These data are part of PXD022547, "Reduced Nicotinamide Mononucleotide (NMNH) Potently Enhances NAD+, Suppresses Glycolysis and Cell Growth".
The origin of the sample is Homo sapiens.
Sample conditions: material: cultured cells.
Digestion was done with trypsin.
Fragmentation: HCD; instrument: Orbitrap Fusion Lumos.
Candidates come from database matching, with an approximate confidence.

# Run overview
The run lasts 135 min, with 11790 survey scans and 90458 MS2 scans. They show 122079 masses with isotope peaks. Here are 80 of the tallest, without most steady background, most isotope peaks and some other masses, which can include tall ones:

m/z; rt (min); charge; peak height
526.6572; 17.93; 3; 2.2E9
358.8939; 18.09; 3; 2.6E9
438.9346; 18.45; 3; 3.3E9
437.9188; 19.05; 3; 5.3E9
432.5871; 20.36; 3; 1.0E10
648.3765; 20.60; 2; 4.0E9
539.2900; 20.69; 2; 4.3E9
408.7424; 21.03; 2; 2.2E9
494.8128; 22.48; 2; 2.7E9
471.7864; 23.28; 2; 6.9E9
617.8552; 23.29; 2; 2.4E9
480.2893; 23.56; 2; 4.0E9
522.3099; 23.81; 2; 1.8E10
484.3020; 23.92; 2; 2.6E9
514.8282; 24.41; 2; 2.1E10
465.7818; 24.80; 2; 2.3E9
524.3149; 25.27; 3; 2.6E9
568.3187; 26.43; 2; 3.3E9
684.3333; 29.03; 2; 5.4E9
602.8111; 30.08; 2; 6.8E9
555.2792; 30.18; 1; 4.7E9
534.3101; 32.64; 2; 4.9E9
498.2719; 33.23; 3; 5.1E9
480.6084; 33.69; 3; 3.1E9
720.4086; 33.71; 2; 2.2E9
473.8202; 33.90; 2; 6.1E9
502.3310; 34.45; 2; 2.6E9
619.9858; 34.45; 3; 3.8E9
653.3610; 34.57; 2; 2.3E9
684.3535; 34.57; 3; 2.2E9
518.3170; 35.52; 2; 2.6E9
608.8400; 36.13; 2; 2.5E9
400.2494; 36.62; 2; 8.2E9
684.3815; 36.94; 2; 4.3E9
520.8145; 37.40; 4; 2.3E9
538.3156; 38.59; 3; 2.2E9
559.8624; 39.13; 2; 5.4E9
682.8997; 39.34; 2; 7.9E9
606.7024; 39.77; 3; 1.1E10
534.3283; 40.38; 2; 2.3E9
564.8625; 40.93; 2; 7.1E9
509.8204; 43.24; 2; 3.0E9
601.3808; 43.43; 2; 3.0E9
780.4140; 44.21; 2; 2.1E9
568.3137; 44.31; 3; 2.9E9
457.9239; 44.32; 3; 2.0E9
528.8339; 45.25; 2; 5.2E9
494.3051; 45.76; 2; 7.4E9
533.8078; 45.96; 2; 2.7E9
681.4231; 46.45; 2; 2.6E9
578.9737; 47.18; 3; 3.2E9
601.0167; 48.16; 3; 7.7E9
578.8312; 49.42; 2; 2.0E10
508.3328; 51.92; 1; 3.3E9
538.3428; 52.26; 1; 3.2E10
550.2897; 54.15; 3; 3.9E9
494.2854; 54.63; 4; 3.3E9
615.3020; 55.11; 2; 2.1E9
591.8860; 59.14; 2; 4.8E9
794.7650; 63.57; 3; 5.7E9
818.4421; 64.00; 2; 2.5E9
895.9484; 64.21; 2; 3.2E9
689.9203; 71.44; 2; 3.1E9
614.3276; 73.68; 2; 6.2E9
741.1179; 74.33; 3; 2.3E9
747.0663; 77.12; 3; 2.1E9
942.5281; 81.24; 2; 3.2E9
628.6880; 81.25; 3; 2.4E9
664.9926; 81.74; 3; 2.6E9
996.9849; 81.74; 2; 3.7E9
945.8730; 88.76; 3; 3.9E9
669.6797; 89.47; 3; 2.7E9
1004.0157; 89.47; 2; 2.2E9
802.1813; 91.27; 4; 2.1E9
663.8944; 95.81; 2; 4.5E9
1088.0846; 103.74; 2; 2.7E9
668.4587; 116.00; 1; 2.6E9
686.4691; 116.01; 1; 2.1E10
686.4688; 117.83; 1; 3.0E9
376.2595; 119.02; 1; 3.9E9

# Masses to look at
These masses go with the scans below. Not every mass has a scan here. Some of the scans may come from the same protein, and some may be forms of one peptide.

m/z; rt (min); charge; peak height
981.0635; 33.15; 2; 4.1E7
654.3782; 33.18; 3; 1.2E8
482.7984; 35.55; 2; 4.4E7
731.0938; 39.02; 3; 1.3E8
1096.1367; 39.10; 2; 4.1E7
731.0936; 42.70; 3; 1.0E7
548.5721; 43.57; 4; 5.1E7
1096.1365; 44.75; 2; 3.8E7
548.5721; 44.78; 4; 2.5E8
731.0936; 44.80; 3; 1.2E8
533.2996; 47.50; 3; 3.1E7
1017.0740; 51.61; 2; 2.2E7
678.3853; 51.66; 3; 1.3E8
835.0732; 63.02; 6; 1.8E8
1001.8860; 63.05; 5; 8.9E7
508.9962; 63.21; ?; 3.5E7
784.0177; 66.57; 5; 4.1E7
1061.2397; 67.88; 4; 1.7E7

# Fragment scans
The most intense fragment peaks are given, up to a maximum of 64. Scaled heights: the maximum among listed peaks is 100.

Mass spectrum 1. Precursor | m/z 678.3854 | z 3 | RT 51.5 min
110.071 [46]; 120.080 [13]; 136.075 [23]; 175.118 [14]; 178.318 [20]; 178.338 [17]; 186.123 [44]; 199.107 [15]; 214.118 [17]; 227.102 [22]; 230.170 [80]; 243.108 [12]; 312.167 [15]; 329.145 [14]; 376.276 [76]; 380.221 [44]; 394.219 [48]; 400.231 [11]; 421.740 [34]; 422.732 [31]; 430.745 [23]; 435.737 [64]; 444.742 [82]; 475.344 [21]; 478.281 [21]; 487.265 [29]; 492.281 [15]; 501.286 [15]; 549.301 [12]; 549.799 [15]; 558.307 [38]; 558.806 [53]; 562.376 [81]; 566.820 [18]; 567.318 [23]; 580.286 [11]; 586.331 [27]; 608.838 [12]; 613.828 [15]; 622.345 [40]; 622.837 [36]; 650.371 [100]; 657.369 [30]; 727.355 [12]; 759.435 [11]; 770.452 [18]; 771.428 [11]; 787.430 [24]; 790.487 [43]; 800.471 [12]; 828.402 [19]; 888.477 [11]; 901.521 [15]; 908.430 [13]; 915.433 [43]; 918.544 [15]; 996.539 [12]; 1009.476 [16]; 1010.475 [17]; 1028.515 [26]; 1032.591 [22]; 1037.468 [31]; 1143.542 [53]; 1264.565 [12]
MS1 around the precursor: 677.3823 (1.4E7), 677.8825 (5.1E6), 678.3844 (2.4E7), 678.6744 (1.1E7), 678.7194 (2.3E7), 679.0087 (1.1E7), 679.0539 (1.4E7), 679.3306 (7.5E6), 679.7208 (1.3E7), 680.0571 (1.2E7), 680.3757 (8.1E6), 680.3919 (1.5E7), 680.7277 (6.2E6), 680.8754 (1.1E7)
Best match: (tmt)-GYK(lac)HTLNQIDSVK(tmt)
Chance of being right: 0.75
Next best: something else (prob. 0.25)
From: Alpha-2-HS-glycoprotein (AHSG, P12763, Bos taurus), a common contaminant, if the peptide is right
Assignments: 110.07 -> H immonium | 136.08 -> Y immonium | 230.17 -> whole tag | 243.11 -> internal NQ | 376.28 -> y1 | 394.22 -> b4 2+ | 435.74 -> b5-H2O 2+ | 444.74 -> b5 2+ | 475.34 -> y2 | 492.28 -> b6-H2O 2+ | 501.29 -> b6 2+ | 549.30 -> b7-H2O 2+ | 549.80 -> b7-H2O 2+ 13C | 558.31 -> b7 2+ | 558.81 -> b7 2+ 13C | 562.38 -> y3 | 613.83 -> b8-NH3 2+ | 650.37 -> b3 | 759.44 -> a4 | 787.43 -> b4 | 790.49 -> y5 | 888.48 -> b5 | 901.52 -> y6-NH3 | 918.54 -> y6 | 1032.59 -> y7

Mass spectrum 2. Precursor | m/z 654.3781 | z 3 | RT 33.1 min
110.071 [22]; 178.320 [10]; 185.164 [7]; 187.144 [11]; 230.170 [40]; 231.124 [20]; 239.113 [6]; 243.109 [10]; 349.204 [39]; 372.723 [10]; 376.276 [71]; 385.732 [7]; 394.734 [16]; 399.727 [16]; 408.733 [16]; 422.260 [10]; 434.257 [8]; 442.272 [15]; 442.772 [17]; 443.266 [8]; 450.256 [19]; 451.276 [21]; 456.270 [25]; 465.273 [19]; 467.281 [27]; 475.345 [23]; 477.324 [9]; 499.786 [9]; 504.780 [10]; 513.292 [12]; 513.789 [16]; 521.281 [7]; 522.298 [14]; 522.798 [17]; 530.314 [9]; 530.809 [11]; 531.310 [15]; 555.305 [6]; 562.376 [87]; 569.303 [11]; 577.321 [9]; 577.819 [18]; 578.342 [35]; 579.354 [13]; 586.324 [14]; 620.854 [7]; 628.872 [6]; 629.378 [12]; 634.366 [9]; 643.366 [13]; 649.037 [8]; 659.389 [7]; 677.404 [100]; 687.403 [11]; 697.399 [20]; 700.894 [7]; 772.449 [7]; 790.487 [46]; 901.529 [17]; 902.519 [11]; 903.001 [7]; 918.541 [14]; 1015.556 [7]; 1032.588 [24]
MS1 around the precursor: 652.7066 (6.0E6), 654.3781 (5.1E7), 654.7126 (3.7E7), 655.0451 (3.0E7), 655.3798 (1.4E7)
Best match: GYK(tmt)HTLNQIDSVK(tmt)
Chance of being right: 0.99
From: Alpha-2-HS-glycoprotein (AHSG, P12763, Bos taurus), a common contaminant
Assignments: 110.07 -> H immonium | 230.17 -> whole tag | 239.11 -> internal HT | 243.11 -> internal NQ | 349.20 -> b4-H2O 2+ | 376.28 -> y1 | 399.73 -> b5-H2O 2+ | 408.73 -> b5 2+ | 456.27 -> b6-H2O 2+ | 465.27 -> b6 2+ | 475.35 -> y2 | 513.29 -> b7-H2O 2+ | 522.30 -> b7 2+ | 522.80 -> b7 2+ 13C | 562.38 -> y3 | 577.32 -> b8-H2O 2+ | 586.32 -> b8 2+ | 659.39 -> y4-H2O | 677.40 -> y4 | 697.40 -> b4-H2O | 790.49 -> y5 | 918.54 -> y6 | 1015.56 -> y7-NH3 | 1032.59 -> y7

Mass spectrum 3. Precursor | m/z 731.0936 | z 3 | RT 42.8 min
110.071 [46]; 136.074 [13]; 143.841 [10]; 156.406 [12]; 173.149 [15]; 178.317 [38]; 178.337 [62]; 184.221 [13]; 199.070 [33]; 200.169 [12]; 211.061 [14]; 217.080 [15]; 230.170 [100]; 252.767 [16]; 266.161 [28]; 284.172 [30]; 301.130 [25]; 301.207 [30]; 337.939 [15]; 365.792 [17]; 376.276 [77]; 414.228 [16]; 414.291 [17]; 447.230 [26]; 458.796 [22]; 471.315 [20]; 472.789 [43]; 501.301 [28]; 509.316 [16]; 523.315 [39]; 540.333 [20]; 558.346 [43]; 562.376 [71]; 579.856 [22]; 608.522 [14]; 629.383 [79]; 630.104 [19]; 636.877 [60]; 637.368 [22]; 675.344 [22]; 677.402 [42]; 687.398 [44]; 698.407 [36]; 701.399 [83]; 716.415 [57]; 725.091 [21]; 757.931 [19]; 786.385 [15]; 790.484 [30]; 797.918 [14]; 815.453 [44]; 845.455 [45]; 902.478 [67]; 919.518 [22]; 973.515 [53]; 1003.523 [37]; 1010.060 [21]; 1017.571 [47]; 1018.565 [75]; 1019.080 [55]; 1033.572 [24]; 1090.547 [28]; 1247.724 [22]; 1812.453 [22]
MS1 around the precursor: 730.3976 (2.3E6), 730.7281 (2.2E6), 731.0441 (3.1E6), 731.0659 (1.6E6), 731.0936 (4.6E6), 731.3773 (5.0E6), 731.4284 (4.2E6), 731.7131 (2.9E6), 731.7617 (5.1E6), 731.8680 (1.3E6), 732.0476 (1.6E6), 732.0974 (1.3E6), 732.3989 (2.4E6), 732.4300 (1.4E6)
Against scan 2, the neutral mass is about 230.15 Da heavier. Recurring here: scan 2's y1, y3, y4 and y5. Shifted by that mass, divided by the ion's charge: scan 2's b7 2+ to 637.37, b8 2+ to 701.40.
Best match: (tmt)-GYK(tmt)HTLN(deam)QIDSVK(tmt)
Chance of being right: 0.65
Next best: (tmt)-GYK(tmt)HTLNQ(deam)IDSVK(tmt) (prob. 0.35)
From: Alpha-2-HS-glycoprotein (AHSG, P12763, Bos taurus), a common contaminant
Assignments, assuming the first: 110.07 -> H immonium | 136.07 -> Y immonium | 230.17 -> whole tag | 376.28 -> y1 | 472.79 -> b4 2+ | 523.32 -> b5 2+ | 562.38 -> y3 | 579.86 -> b6 2+ | 637.37 -> b7 2+ | 677.40 -> y4 | 701.40 -> b8 2+ | 725.09 -> precursor-H2O 3+ | 790.48 -> y5 | 815.45 -> b10 2+ | 1033.57 -> y7

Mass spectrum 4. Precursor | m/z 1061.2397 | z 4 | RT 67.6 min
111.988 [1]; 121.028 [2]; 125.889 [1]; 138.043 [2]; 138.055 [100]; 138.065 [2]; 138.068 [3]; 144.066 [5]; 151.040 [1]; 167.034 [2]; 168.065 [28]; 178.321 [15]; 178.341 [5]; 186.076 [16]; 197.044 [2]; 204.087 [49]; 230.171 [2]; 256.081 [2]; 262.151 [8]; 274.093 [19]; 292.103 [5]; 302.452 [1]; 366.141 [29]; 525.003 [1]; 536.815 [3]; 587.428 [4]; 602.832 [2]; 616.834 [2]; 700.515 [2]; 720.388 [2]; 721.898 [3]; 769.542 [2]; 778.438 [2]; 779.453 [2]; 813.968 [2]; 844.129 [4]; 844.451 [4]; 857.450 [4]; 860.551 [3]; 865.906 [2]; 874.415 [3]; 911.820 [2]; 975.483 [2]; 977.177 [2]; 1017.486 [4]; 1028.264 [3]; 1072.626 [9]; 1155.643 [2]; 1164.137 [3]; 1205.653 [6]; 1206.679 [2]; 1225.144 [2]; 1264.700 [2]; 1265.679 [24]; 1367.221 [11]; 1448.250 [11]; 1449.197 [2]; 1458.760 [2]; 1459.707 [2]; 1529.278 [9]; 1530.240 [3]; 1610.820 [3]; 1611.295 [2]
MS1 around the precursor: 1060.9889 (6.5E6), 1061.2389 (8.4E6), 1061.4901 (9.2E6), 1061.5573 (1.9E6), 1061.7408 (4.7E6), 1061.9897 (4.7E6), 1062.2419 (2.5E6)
Best match: (tmt)-K(tmt)LC(cam)PDC(cam)PLLAPLN(HexNAc4Hex5NeuAc1)DSR selected as M+1
Chance of being right: 0.90
From: Alpha-2-HS-glycoprotein (AHSG, P12763, Bos taurus), a common contaminant
Assignments: 138.06 -> HexNAc fragment oxonium | 144.07 -> HexNAc fragment oxonium | 168.07 -> HexNAc-2H2O oxonium | 186.08 -> HexNAc-H2O oxonium | 204.09 -> HexNAc oxonium | 230.17 -> whole tag | 262.15 -> y2 | 274.09 -> NeuAc-H2O oxonium | 292.10 -> NeuAc oxonium | 366.14 -> HexHexNAc oxonium | 536.82 -> b5 2+ | 587.43 -> b1 | 616.83 -> b6 2+ | 700.52 -> b2 | 721.90 -> b8 2+ | 778.44 -> b9 2+ | 813.97 -> b10 2+ | 844.13 -> Y1 3+ | 860.55 -> b3 | 911.82 -> Y2 3+ | 1072.63 -> b5 | 1164.14 -> Y0 2+ | 1265.68 -> Y1 2+ | 1367.22 -> Y2 2+ | 1448.25 -> Y3 2+ | 1529.28 -> Y4 2+

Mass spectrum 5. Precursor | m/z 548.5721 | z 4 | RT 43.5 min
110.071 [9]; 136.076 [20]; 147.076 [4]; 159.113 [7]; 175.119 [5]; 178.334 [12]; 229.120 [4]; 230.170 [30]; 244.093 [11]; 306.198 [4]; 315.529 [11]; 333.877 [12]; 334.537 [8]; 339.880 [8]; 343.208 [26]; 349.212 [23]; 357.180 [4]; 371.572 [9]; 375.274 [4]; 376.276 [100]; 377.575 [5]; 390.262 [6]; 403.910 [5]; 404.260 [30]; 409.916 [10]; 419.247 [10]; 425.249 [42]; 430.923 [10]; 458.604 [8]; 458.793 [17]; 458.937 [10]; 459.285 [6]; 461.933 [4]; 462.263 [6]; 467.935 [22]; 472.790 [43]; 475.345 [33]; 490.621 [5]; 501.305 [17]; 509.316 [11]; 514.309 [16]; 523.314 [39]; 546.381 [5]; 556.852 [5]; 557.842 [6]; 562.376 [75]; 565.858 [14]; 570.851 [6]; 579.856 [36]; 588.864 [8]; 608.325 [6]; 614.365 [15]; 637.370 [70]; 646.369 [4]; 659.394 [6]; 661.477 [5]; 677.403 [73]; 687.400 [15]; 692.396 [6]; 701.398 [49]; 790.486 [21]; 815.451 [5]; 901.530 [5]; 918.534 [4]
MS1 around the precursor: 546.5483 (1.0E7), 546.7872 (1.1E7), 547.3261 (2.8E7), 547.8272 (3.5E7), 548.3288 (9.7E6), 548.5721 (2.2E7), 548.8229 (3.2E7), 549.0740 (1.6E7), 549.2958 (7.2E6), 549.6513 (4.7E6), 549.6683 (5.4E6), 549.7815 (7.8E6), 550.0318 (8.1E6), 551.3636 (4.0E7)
Compared with scan 2, the neutral mass is about 230.15 Da heavier. The peaks in common include that scan's y1, y2, y3, y4 and y5. Moved by the same mass, divided by the ion's charge: scan 2's b7 2+ to 637.37, b8 2+ to 701.40.
Best match: (tmt)-GYK(tmt)HTLN(deam)QIDSVK(tmt)
Chance of being right: 0.98
From: Alpha-2-HS-glycoprotein (AHSG, P12763, Bos taurus), a common contaminant
Assignments: 110.07 -> H immonium | 136.08 -> Y immonium | 229.12 -> internal LN(deam) | 230.17 -> whole tag | 244.09 -> internal N(deam)Q | 315.53 -> b4 3+ | 349.21 -> b5 3+ | 357.18 -> internal LN(deam)Q | 376.28 -> y1 | 404.26 -> b3 2+ | 425.25 -> b7 3+ | 462.26 -> y10 3+ | 467.94 -> b8 3+ | 472.79 -> b4 2+ | 475.35 -> y2 | 514.31 -> b5-H2O 2+ | 523.31 -> b5 2+ | 562.38 -> y3 | 570.85 -> b6-H2O 2+ | 579.86 -> b6 2+ | 637.37 -> b7 2+ | 659.39 -> y4-H2O | 677.40 -> y4 | 692.40 -> b8-H2O 2+ | 701.40 -> b8 2+ | 790.49 -> y5 | 815.45 -> b10 2+

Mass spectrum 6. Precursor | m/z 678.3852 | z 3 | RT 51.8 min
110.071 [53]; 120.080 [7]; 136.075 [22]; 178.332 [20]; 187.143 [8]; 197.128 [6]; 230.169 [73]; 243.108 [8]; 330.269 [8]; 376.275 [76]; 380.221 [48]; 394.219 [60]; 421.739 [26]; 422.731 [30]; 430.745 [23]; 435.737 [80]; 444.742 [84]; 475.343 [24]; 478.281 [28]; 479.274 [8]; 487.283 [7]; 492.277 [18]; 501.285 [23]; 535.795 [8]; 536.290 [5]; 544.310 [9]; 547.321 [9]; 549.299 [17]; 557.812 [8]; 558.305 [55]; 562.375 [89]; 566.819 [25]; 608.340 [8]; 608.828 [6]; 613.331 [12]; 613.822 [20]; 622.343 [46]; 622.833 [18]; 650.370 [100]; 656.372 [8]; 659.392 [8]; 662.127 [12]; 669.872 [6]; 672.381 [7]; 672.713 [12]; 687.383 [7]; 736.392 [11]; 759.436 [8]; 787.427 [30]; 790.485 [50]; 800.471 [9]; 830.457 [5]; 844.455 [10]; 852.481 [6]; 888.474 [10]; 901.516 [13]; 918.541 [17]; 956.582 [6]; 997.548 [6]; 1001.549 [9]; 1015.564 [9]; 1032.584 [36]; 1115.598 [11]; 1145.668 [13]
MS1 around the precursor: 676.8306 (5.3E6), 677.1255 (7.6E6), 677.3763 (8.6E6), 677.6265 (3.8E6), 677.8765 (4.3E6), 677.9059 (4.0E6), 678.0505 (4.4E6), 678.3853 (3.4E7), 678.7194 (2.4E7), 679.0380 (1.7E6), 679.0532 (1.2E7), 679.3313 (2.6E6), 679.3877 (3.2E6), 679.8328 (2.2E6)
Compared with scan 2, the neutral mass is about 72.02 Da heavier. Recurring here: scan 2's y1, y2, y3, y5, y6 and y7. Shifted by that mass, divided by the ion's charge: scan 2's b5 2+ to 444.74, b6 2+ to 501.29, b7 2+ to 558.31, b8 2+ to 622.34.
Best match: (tmt)-GYK(lac)HTLNQIDSVK(tmt)
Chance of being right: 0.75
Next best: something else (prob. 0.25)
From: Alpha-2-HS-glycoprotein (AHSG, P12763, Bos taurus), a common contaminant, if the peptide is right
Assignments: 110.07 -> H immonium | 136.08 -> Y immonium | 230.17 -> whole tag | 243.11 -> internal NQ | 376.28 -> y1 | 394.22 -> b4 2+ | 435.74 -> b5-H2O 2+ | 444.74 -> b5 2+ | 475.34 -> y2 | 492.28 -> b6-H2O 2+ | 501.29 -> b6 2+ | 549.30 -> b7-H2O 2+ | 558.31 -> b7 2+ | 562.38 -> y3 | 613.33 -> b8-H2O 2+ | 613.82 -> b8-NH3 2+ | 622.34 -> b8 2+ | 650.37 -> b3 | 659.39 -> y4-H2O | 669.87 -> b9-H2O 2+ | 672.38 -> precursor-H2O 3+ | 672.71 -> precursor-NH3 3+ | 736.39 -> b10 2+ | 759.44 -> a4 | 787.43 -> b4 | 790.49 -> y5 | 888.47 -> b5 | 901.52 -> y6-NH3 | 918.54 -> y6 | 1001.55 -> b6 | 1015.56 -> y7-NH3 | 1032.58 -> y7 | 1115.60 -> b7 | 1145.67 -> y8

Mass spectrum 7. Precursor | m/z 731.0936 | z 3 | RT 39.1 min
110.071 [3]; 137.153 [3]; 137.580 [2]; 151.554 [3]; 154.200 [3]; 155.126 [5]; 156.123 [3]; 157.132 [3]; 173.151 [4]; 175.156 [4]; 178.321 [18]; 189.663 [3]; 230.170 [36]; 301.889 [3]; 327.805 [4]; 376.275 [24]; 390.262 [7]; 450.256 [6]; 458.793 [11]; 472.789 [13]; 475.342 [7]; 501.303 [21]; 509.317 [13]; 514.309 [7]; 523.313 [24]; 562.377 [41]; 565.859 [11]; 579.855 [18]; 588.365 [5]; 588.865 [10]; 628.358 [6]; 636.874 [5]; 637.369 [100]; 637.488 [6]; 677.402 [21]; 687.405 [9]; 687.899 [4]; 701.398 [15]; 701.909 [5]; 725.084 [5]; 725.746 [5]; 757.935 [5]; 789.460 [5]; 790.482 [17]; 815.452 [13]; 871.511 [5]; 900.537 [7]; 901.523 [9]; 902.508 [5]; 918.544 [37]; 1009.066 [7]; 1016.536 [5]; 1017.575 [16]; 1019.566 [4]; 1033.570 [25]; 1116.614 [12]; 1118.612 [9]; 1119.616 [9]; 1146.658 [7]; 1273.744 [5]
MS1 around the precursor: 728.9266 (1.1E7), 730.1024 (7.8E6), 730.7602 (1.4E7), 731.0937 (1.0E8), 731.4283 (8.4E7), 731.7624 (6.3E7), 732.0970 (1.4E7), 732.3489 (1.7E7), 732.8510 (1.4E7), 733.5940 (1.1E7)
The same neutral mass as scan 5, in a different charge state, but 4 min earlier. The peaks in common include scan 5's b7 2+, b8 2+, b10 2+, y1, y2, y3, y4 and y5.
Best match: (tmt)-GYK(tmt)HTLN(deam)QIDSVK(tmt)
Chance of being right: 0.99
From: Alpha-2-HS-glycoprotein (AHSG, P12763, Bos taurus), a common contaminant
Assignments: 110.07 -> H immonium | 230.17 -> whole tag | 376.28 -> y1 | 450.26 -> b2 | 472.79 -> b4 2+ | 475.34 -> y2 | 514.31 -> b5-H2O 2+ | 523.31 -> b5 2+ | 562.38 -> y3 | 579.86 -> b6 2+ | 628.36 -> b7-H2O 2+ | 637.37 -> b7 2+ | 677.40 -> y4 | 701.40 -> b8 2+ | 725.08 -> precursor-H2O 3+ | 757.94 -> b9 2+ | 790.48 -> y5 | 815.45 -> b10 2+ | 871.51 -> y11 2+ | 900.54 -> y6-H2O | 901.52 -> y6-NH3 | 918.54 -> y6 | 1016.54 -> y7-NH3 | 1033.57 -> y7 | 1146.66 -> y8 | 1273.74 -> b7

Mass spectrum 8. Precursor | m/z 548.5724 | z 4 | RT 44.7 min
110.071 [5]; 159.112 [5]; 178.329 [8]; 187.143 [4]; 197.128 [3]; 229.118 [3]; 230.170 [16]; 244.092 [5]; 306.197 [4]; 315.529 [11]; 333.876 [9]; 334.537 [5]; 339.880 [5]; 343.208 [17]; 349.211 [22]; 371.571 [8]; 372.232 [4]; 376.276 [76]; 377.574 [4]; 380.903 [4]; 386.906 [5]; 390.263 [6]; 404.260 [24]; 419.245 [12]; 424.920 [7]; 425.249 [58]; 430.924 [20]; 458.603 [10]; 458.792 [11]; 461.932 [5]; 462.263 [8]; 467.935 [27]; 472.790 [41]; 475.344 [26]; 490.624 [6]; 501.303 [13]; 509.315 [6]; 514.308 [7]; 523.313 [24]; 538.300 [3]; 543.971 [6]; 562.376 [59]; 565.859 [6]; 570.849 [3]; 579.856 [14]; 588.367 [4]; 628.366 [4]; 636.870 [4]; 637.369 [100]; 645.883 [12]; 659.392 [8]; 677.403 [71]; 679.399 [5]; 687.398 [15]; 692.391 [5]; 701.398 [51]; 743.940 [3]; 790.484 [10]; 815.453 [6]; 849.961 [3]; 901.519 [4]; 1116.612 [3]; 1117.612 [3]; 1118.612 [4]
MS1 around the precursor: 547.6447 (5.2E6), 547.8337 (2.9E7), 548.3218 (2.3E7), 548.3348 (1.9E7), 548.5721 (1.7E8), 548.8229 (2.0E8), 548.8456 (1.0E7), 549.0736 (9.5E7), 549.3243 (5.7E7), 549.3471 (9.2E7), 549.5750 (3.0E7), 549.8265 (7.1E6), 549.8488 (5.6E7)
The same precursor as scan 5. Recurring here: that scan's b8 3+, b10 2+, y1, y2, y3, y4, y5 and y10 3+.
Best match: (tmt)-GYK(tmt)HTLN(deam)QIDSVK(tmt)
Chance of being right: 0.95
From: Alpha-2-HS-glycoprotein (AHSG, P12763, Bos taurus), a common contaminant
Assignments: 110.07 -> H immonium | 229.12 -> internal LN(deam) | 230.17 -> whole tag | 244.09 -> internal N(deam)Q | 315.53 -> b4 3+ | 349.21 -> b5 3+ | 376.28 -> y1 | 386.91 -> b6 3+ | 404.26 -> b3 2+ | 425.25 -> b7 3+ | 462.26 -> y10 3+ | 467.94 -> b8 3+ | 472.79 -> b4 2+ | 475.34 -> y2 | 514.31 -> b5-H2O 2+ | 523.31 -> b5 2+ | 543.97 -> b10 3+ | 562.38 -> y3 | 570.85 -> b6-H2O 2+ | 579.86 -> b6 2+ | 628.37 -> b7-H2O 2+ | 637.37 -> b7 2+ | 659.39 -> y4-H2O | 677.40 -> y4 | 692.39 -> b8-H2O 2+ | 701.40 -> b8 2+ | 790.48 -> y5 | 815.45 -> b10 2+ | 849.96 -> b11-H2O 2+ | 901.52 -> y6-NH3

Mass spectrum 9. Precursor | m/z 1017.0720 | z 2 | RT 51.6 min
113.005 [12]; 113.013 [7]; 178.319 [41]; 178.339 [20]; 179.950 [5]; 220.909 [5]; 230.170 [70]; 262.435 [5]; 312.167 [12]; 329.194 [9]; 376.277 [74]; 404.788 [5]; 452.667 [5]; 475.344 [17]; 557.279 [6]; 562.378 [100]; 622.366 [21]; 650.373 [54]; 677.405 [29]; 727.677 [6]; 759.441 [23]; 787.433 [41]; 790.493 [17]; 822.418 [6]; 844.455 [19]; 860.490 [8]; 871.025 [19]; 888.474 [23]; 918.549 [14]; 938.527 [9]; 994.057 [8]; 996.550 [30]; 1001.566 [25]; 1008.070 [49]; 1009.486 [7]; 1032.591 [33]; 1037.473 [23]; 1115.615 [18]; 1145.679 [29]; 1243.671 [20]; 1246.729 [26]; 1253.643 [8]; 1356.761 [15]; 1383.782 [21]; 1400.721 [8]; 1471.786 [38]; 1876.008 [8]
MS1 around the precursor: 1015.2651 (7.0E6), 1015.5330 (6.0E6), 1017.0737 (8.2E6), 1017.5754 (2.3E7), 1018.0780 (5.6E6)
Relative to scan 2, the neutral mass is about 72.02 Da heavier. The peaks in common include scan 2's y1, y2, y3, y4, y5, y6 and y7.
Best match: (tmt)-GYK(lac)HTLNQIDSVK(tmt)
Chance of being right: 0.75
Next best: something else (prob. 0.25)
From: Alpha-2-HS-glycoprotein (AHSG, P12763, Bos taurus), a common contaminant, if the peptide is right
Assignments: 230.17 -> whole tag | 376.28 -> y1 | 475.34 -> y2 | 562.38 -> y3 | 650.37 -> b3 | 677.41 -> y4 | 759.44 -> a4 | 787.43 -> b4 | 790.49 -> y5 | 860.49 -> a5 | 888.47 -> b5 | 918.55 -> y6 | 1001.57 -> b6 | 1008.07 -> precursor-H2O 2+ | 1032.59 -> y7 | 1115.62 -> b7 | 1145.68 -> y8 | 1243.67 -> b8 | 1246.73 -> y9 | 1356.76 -> b9 | 1383.78 -> y10 | 1471.79 -> b10

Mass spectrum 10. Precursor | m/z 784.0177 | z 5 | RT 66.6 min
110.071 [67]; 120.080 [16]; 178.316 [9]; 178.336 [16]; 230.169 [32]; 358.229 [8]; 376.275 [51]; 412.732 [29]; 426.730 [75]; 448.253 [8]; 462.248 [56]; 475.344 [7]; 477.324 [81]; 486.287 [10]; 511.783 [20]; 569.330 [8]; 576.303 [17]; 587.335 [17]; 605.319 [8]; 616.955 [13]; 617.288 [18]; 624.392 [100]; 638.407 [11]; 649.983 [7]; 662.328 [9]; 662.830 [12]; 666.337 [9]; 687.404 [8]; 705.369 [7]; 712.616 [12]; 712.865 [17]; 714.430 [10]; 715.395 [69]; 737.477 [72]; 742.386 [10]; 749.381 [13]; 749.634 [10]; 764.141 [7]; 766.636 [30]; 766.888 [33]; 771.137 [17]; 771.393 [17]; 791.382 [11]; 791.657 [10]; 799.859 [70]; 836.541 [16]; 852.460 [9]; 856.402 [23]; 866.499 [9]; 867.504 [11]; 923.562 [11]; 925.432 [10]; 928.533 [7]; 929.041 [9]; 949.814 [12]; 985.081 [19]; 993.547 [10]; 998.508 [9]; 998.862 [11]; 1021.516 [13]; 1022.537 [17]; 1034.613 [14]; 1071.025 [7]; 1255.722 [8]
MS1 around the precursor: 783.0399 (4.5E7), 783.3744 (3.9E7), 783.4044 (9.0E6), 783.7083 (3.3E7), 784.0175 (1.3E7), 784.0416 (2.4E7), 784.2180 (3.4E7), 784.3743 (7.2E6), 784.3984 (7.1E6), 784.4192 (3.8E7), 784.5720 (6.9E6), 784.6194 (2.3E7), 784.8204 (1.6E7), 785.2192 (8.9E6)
Best match: (tmt)-QQTQHAVEGDC(cam)DIHVLK(tmt)QDGQFSVLFTK(tmt)
Chance of being right: 0.99
From: Alpha-2-HS-glycoprotein (AHSG, P12763, Bos taurus), a common contaminant
Assignments: 110.07 -> H immonium | 120.08 -> F immonium | 230.17 -> whole tag | 358.23 -> b1 | 376.28 -> y1 | 426.73 -> b5 2+ | 462.25 -> b6 2+ | 477.32 -> y2 | 486.29 -> b2 | 511.78 -> b7 2+ | 569.33 -> b3-H2O | 576.30 -> b8 2+ | 587.34 -> b3 | 616.96 -> b14 3+ | 617.29 -> b14 3+ 13C | 624.39 -> y3 | 649.98 -> b15 3+ | 662.33 -> b10 2+ | 662.83 -> b10 2+ 13C | 715.40 -> b4 | 737.48 -> y4 | 799.86 -> b12 2+ | 836.54 -> y5 | 852.46 -> b5 | 856.40 -> b13 2+ | 928.53 -> y12 2+ | 929.04 -> y12 2+ 13C | 985.08 -> y13 2+ | 998.51 -> b22 3+ | 1034.61 -> y14 2+ | 1255.72 -> y9

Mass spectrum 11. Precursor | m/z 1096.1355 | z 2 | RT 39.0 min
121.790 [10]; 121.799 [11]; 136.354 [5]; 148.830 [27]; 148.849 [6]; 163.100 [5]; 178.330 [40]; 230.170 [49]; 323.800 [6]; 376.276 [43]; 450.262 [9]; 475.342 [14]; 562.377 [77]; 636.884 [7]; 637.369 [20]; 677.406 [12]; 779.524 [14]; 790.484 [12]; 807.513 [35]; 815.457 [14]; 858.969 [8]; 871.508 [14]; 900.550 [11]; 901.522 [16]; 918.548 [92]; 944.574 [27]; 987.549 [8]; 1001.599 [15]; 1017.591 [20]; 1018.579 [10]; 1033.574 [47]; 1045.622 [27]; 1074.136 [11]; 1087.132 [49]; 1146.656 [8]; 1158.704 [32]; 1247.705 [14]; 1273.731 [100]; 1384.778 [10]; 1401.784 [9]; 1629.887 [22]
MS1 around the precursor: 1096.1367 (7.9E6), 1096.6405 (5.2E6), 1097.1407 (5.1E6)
Same neutral mass as scan 7, in a different charge state and at about the same time. Recurring here: scan 7's y2, y3, y4, y5, y6, y7, y8 and y11 2+.
Best match: (tmt)-GYK(tmt)HTLN(deam)QIDSVK(tmt)
Chance of being right: 0.99
From: Alpha-2-HS-glycoprotein (AHSG, P12763, Bos taurus), a common contaminant
Assignments: 230.17 -> whole tag | 376.28 -> y1 | 475.34 -> y2 | 562.38 -> y3 | 637.37 -> b7 2+ | 677.41 -> y4 | 779.52 -> a3 | 790.48 -> y5 | 807.51 -> b3 | 815.46 -> b10 2+ | 858.97 -> b11 2+ | 871.51 -> y11 2+ | 901.52 -> y6-NH3 | 918.55 -> y6 | 944.57 -> b4 | 1033.57 -> y7 | 1045.62 -> b5 | 1087.13 -> precursor-H2O 2+ | 1146.66 -> y8 | 1158.70 -> b6 | 1247.71 -> y9 | 1273.73 -> b7 | 1384.78 -> y10 | 1401.78 -> b8 | 1629.89 -> b10

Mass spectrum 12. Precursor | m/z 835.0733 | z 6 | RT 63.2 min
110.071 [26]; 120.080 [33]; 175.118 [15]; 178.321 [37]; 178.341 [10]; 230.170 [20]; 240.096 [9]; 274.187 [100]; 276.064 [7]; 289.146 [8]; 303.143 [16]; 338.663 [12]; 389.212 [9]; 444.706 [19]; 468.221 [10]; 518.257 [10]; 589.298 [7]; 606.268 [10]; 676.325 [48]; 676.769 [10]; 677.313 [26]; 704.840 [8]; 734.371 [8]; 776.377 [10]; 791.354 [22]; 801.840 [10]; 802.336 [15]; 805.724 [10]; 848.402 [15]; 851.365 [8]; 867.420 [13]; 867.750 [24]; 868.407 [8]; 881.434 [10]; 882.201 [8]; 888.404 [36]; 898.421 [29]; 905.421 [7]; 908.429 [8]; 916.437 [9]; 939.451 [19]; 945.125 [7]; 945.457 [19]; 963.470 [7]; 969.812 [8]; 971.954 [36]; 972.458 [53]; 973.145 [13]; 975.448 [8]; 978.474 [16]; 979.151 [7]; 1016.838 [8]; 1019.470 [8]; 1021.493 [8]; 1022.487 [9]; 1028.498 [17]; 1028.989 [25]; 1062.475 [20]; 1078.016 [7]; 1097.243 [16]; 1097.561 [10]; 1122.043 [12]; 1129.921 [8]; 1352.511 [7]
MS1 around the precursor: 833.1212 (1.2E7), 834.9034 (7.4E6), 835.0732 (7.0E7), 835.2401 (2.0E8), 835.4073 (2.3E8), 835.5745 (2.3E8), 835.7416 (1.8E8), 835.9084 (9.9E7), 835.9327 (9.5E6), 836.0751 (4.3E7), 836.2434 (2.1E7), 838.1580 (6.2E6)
Best match: QQTQHAVEGDC(cam)DIHVLK(tmt)QDGQFSVLFTK(tmt)C(cam)DSSPDSAEDVR
Chance of being right: 0.90
From: Alpha-2-HS-glycoprotein (AHSG, P12763, Bos taurus), a common contaminant
Assignments: 110.07 -> H immonium | 120.08 -> F immonium | 175.12 -> y1 | 230.17 -> whole tag | 240.10 -> b2-NH3 | 274.19 -> y2 | 276.06 -> internal DC(cam) | 303.14 -> b5-H2O 2+ | 338.66 -> y6 2+ | 389.21 -> y3 | 444.71 -> y8 2+ | 468.22 -> b4-H2O | 518.26 -> y4 | 589.30 -> y5 | 606.27 -> b5-NH3 | 676.33 -> y6 | 676.77 -> b12-NH3 2+ | 734.37 -> internal TK(tmt)C(cam)D | 776.38 -> b7-NH3 | 791.35 -> y7 | 801.84 -> b14-NH3 2+ | 802.34 -> b14-NH3 2+ 13C | 851.37 -> b15-NH3 2+ | 888.40 -> y8 | 898.42 -> y14 2+ | 905.42 -> b8-NH3 | 971.95 -> y15 2+ | 972.46 -> y15 2+ 13C | 975.45 -> y9 | 1028.50 -> y16 2+ | 1062.48 -> y10 | 1078.02 -> y17 2+ | 1352.51 -> b12-NH3

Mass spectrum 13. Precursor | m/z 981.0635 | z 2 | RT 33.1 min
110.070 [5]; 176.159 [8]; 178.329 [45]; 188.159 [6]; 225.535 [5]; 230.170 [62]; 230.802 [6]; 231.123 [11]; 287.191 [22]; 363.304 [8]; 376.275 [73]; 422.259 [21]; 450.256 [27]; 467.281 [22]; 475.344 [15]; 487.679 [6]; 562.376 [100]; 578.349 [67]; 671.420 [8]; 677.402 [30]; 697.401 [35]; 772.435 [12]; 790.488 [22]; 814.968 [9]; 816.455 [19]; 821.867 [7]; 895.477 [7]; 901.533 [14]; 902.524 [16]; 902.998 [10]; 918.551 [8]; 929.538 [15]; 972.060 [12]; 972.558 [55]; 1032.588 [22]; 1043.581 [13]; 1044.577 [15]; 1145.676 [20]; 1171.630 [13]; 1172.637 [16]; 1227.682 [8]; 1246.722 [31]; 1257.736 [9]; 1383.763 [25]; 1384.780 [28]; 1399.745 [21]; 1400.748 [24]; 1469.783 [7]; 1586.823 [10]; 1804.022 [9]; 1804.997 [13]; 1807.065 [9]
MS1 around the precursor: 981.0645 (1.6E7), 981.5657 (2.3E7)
The same neutral mass as scan 2, in a different charge state and at about the same time. Recurring here: that scan's y1, y2, y3, y4, y5, y6 and y7.
Best match: GYK(tmt)HTLNQIDSVK(tmt)
Chance of being right: 0.99
From: Alpha-2-HS-glycoprotein (AHSG, P12763, Bos taurus), a common contaminant
Assignments: 110.07 -> H immonium | 230.17 -> whole tag | 376.28 -> y1 | 475.34 -> y2 | 562.38 -> y3 | 578.35 -> b3 | 677.40 -> y4 | 697.40 -> b4-H2O | 790.49 -> y5 | 816.46 -> b5 | 918.55 -> y6 | 929.54 -> b6 | 972.06 -> precursor-H2O 2+ | 972.56 -> precursor-NH3 2+ | 1032.59 -> y7 | 1043.58 -> b7 | 1044.58 -> b7 13C | 1145.68 -> y8 | 1171.63 -> b8 | 1172.64 -> b8 13C | 1246.72 -> y9 | 1399.75 -> b10 | 1400.75 -> b10 13C

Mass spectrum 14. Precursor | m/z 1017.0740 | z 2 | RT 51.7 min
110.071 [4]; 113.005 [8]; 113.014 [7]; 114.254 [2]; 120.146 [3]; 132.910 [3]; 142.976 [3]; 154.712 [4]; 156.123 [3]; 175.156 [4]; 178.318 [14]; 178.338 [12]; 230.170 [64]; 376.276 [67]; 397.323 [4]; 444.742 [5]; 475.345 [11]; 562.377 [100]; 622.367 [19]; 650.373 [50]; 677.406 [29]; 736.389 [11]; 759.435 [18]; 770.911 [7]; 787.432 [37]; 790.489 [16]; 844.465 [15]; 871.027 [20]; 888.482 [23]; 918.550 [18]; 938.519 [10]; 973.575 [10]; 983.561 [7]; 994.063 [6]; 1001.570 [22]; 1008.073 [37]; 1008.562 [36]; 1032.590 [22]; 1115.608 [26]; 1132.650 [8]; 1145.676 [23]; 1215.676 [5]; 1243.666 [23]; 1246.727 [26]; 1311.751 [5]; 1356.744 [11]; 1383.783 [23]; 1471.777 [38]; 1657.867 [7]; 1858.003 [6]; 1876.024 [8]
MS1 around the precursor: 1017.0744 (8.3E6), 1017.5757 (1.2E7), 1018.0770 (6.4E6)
Against scan 2, the neutral mass is about 72.02 Da heavier. The peaks in common include scan 2's y1, y2, y3, y4, y5, y6 and y7.
Best match: (tmt)-GYK(lac)HTLNQIDSVK(tmt)
Chance of being right: 0.75
Next best: something else (prob. 0.25)
From: Alpha-2-HS-glycoprotein (AHSG, P12763, Bos taurus), a common contaminant, if the peptide is right
Assignments: 110.07 -> H immonium | 230.17 -> whole tag | 376.28 -> y1 | 475.35 -> y2 | 562.38 -> y3 | 650.37 -> b3 | 677.41 -> y4 | 736.39 -> b10 2+ | 759.44 -> a4 | 787.43 -> b4 | 790.49 -> y5 | 888.48 -> b5 | 918.55 -> y6 | 973.58 -> a6 | 983.56 -> b6-H2O | 1001.57 -> b6 | 1008.07 -> precursor-H2O 2+ | 1008.56 -> precursor-NH3 2+ | 1032.59 -> y7 | 1115.61 -> b7 | 1145.68 -> y8 | 1215.68 -> a8 | 1243.67 -> b8 | 1246.73 -> y9 | 1356.74 -> b9 | 1383.78 -> y10 | 1471.78 -> b10 | 1657.87 -> b12

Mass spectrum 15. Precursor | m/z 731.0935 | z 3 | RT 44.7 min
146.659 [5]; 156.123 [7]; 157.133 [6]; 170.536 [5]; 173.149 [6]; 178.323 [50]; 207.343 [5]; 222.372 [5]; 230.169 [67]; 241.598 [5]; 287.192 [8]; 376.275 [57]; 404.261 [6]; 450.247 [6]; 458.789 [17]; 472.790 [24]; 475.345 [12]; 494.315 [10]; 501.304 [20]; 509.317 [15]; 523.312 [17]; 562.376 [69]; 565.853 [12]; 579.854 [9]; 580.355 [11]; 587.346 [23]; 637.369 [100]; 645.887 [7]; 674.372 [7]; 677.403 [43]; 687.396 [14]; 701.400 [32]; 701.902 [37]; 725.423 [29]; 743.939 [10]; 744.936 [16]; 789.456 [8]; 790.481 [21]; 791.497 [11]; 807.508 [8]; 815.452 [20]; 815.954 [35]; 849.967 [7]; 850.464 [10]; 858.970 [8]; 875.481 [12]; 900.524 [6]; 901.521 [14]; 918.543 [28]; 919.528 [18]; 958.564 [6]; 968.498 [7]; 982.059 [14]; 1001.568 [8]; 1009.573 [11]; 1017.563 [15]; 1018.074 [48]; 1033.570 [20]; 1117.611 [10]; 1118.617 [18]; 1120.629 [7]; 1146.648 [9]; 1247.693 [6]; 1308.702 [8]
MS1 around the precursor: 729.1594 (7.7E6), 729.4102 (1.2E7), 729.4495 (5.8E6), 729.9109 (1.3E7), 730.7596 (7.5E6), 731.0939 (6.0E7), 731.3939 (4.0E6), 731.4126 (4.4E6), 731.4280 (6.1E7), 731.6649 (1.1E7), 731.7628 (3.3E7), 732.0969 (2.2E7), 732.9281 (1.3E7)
The same precursor as scan 7, but 6 min later. Recurring here: scan 7's y1, y2, y3, y4, y5, y6, y7 and y8.
Best match: (tmt)-GYK(tmt)HTLN(deam)QIDSVK(tmt)
Chance of being right: 0.99
From: Alpha-2-HS-glycoprotein (AHSG, P12763, Bos taurus), a common contaminant
Assignments: 230.17 -> whole tag | 287.19 -> b1 | 376.28 -> y1 | 404.26 -> b3 2+ | 472.79 -> b4 2+ | 475.35 -> y2 | 523.31 -> b5 2+ | 562.38 -> y3 | 579.85 -> b6 2+ | 580.36 -> b6 2+ 13C | 637.37 -> b7 2+ | 677.40 -> y4 | 701.40 -> b8 2+ | 701.90 -> b8 2+ 13C | 725.42 -> precursor-NH3 3+ | 790.48 -> y5 | 807.51 -> b3 | 815.45 -> b10 2+ | 815.95 -> b10 2+ 13C | 849.97 -> b11-H2O 2+ | 850.46 -> b11-NH3 2+ | 858.97 -> b11 2+ | 900.52 -> y6-H2O | 901.52 -> y6-NH3 | 918.54 -> y6 | 1033.57 -> y7 | 1146.65 -> y8 | 1247.69 -> y9

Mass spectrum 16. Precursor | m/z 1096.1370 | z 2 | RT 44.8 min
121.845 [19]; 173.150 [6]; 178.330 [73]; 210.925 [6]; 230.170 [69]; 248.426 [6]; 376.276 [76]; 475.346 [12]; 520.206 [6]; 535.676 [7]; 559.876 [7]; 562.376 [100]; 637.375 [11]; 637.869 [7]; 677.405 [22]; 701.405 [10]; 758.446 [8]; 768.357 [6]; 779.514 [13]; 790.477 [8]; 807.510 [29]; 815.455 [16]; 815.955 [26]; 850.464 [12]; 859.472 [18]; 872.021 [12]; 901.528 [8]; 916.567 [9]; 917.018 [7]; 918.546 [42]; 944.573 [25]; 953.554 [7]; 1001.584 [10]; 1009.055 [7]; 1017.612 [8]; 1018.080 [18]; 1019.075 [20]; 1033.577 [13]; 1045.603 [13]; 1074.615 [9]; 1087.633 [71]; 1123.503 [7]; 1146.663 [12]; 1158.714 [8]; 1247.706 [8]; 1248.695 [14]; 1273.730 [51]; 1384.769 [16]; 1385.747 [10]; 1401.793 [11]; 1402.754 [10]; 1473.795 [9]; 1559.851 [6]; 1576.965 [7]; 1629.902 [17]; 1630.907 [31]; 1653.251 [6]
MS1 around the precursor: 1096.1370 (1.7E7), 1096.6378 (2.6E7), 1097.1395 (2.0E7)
Same neutral mass as scan 5, in a different charge state. Recurring here: that scan's b7 2+, b8 2+, b10 2+, y1, y2, y3, y4 and y5.
Best match: (tmt)-GYK(tmt)HTLN(deam)QIDSVK(tmt)
Chance of being right: 0.99
From: Alpha-2-HS-glycoprotein (AHSG, P12763, Bos taurus), a common contaminant
Assignments: 230.17 -> whole tag | 376.28 -> y1 | 475.35 -> y2 | 562.38 -> y3 | 637.38 -> b7 2+ | 677.41 -> y4 | 701.41 -> b8 2+ | 779.51 -> a3 | 790.48 -> y5 | 807.51 -> b3 | 815.46 -> b10 2+ | 815.96 -> b10 2+ 13C | 850.46 -> b11-NH3 2+ | 901.53 -> y6-NH3 | 918.55 -> y6 | 944.57 -> b4 | 1033.58 -> y7 | 1087.63 -> precursor-NH3 2+ | 1146.66 -> y8 | 1158.71 -> b6 | 1247.71 -> y9 | 1273.73 -> b7 | 1384.77 -> y10 | 1401.79 -> b8 | 1629.90 -> b10 | 1630.91 -> b10 13C

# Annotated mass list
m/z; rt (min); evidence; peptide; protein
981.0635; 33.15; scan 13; GYK(tmt)HTLNQIDSVK(tmt); AHSG of Bos taurus, a contaminant
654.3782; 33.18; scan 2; GYK(tmt)HTLNQIDSVK(tmt); AHSG of Bos taurus, a contaminant
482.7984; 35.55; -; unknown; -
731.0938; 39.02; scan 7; (tmt)-GYK(tmt)HTLN(deam)QIDSVK(tmt); AHSG of Bos taurus, a contaminant
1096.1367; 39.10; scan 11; (tmt)-GYK(tmt)HTLN(deam)QIDSVK(tmt); AHSG of Bos taurus, a contaminant
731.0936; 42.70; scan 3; (tmt)-GYK(tmt)HTLN(deam)QIDSVK(tmt) (site uncertain); AHSG of Bos taurus, a contaminant
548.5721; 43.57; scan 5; (tmt)-GYK(tmt)HTLN(deam)QIDSVK(tmt); AHSG of Bos taurus, a contaminant
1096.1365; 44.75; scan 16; (tmt)-GYK(tmt)HTLN(deam)QIDSVK(tmt); AHSG of Bos taurus, a contaminant
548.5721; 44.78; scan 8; (tmt)-GYK(tmt)HTLN(deam)QIDSVK(tmt); AHSG of Bos taurus, a contaminant
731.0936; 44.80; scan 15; (tmt)-GYK(tmt)HTLN(deam)QIDSVK(tmt); AHSG of Bos taurus, a contaminant
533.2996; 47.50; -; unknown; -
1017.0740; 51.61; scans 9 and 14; (tmt)-GYK(lac)HTLNQIDSVK(tmt) (uncertain); AHSG of Bos taurus, a contaminant, if the peptide is right
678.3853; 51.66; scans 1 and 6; (tmt)-GYK(lac)HTLNQIDSVK(tmt) (uncertain); AHSG of Bos taurus, a contaminant, if the peptide is right
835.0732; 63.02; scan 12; QQTQHAVEGDC(cam)DIHVLK(tmt)QDGQFSVLFTK(tmt)C(cam)DSSPDSAEDVR; AHSG of Bos taurus, a contaminant
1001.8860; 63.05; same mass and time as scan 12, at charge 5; QQTQHAVEGDC(cam)DIHVLK(tmt)QDGQFSVLFTK(tmt)C(cam)DSSPDSAEDVR; AHSG of Bos taurus, a contaminant
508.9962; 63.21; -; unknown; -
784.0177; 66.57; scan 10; (tmt)-QQTQHAVEGDC(cam)DIHVLK(tmt)QDGQFSVLFTK(tmt); AHSG of Bos taurus, a contaminant
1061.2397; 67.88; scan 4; (tmt)-K(tmt)LC(cam)PDC(cam)PLLAPLN(HexNAc4Hex5NeuAc1)DSR selected as M+1; AHSG of Bos taurus, a contaminant

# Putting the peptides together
- Scans 2, 3, 4, 5, 7, 8, 10, 11, 12, 13, 15 and 16: 4 peptides of Alpha-2-HS-glycoprotein (AHSG, P12763, Bos taurus), a common contaminant. These scans cover residues 55-67 and 104-159 of its 359 residues. Scans 1, 6, 9 and 14 may belong here too.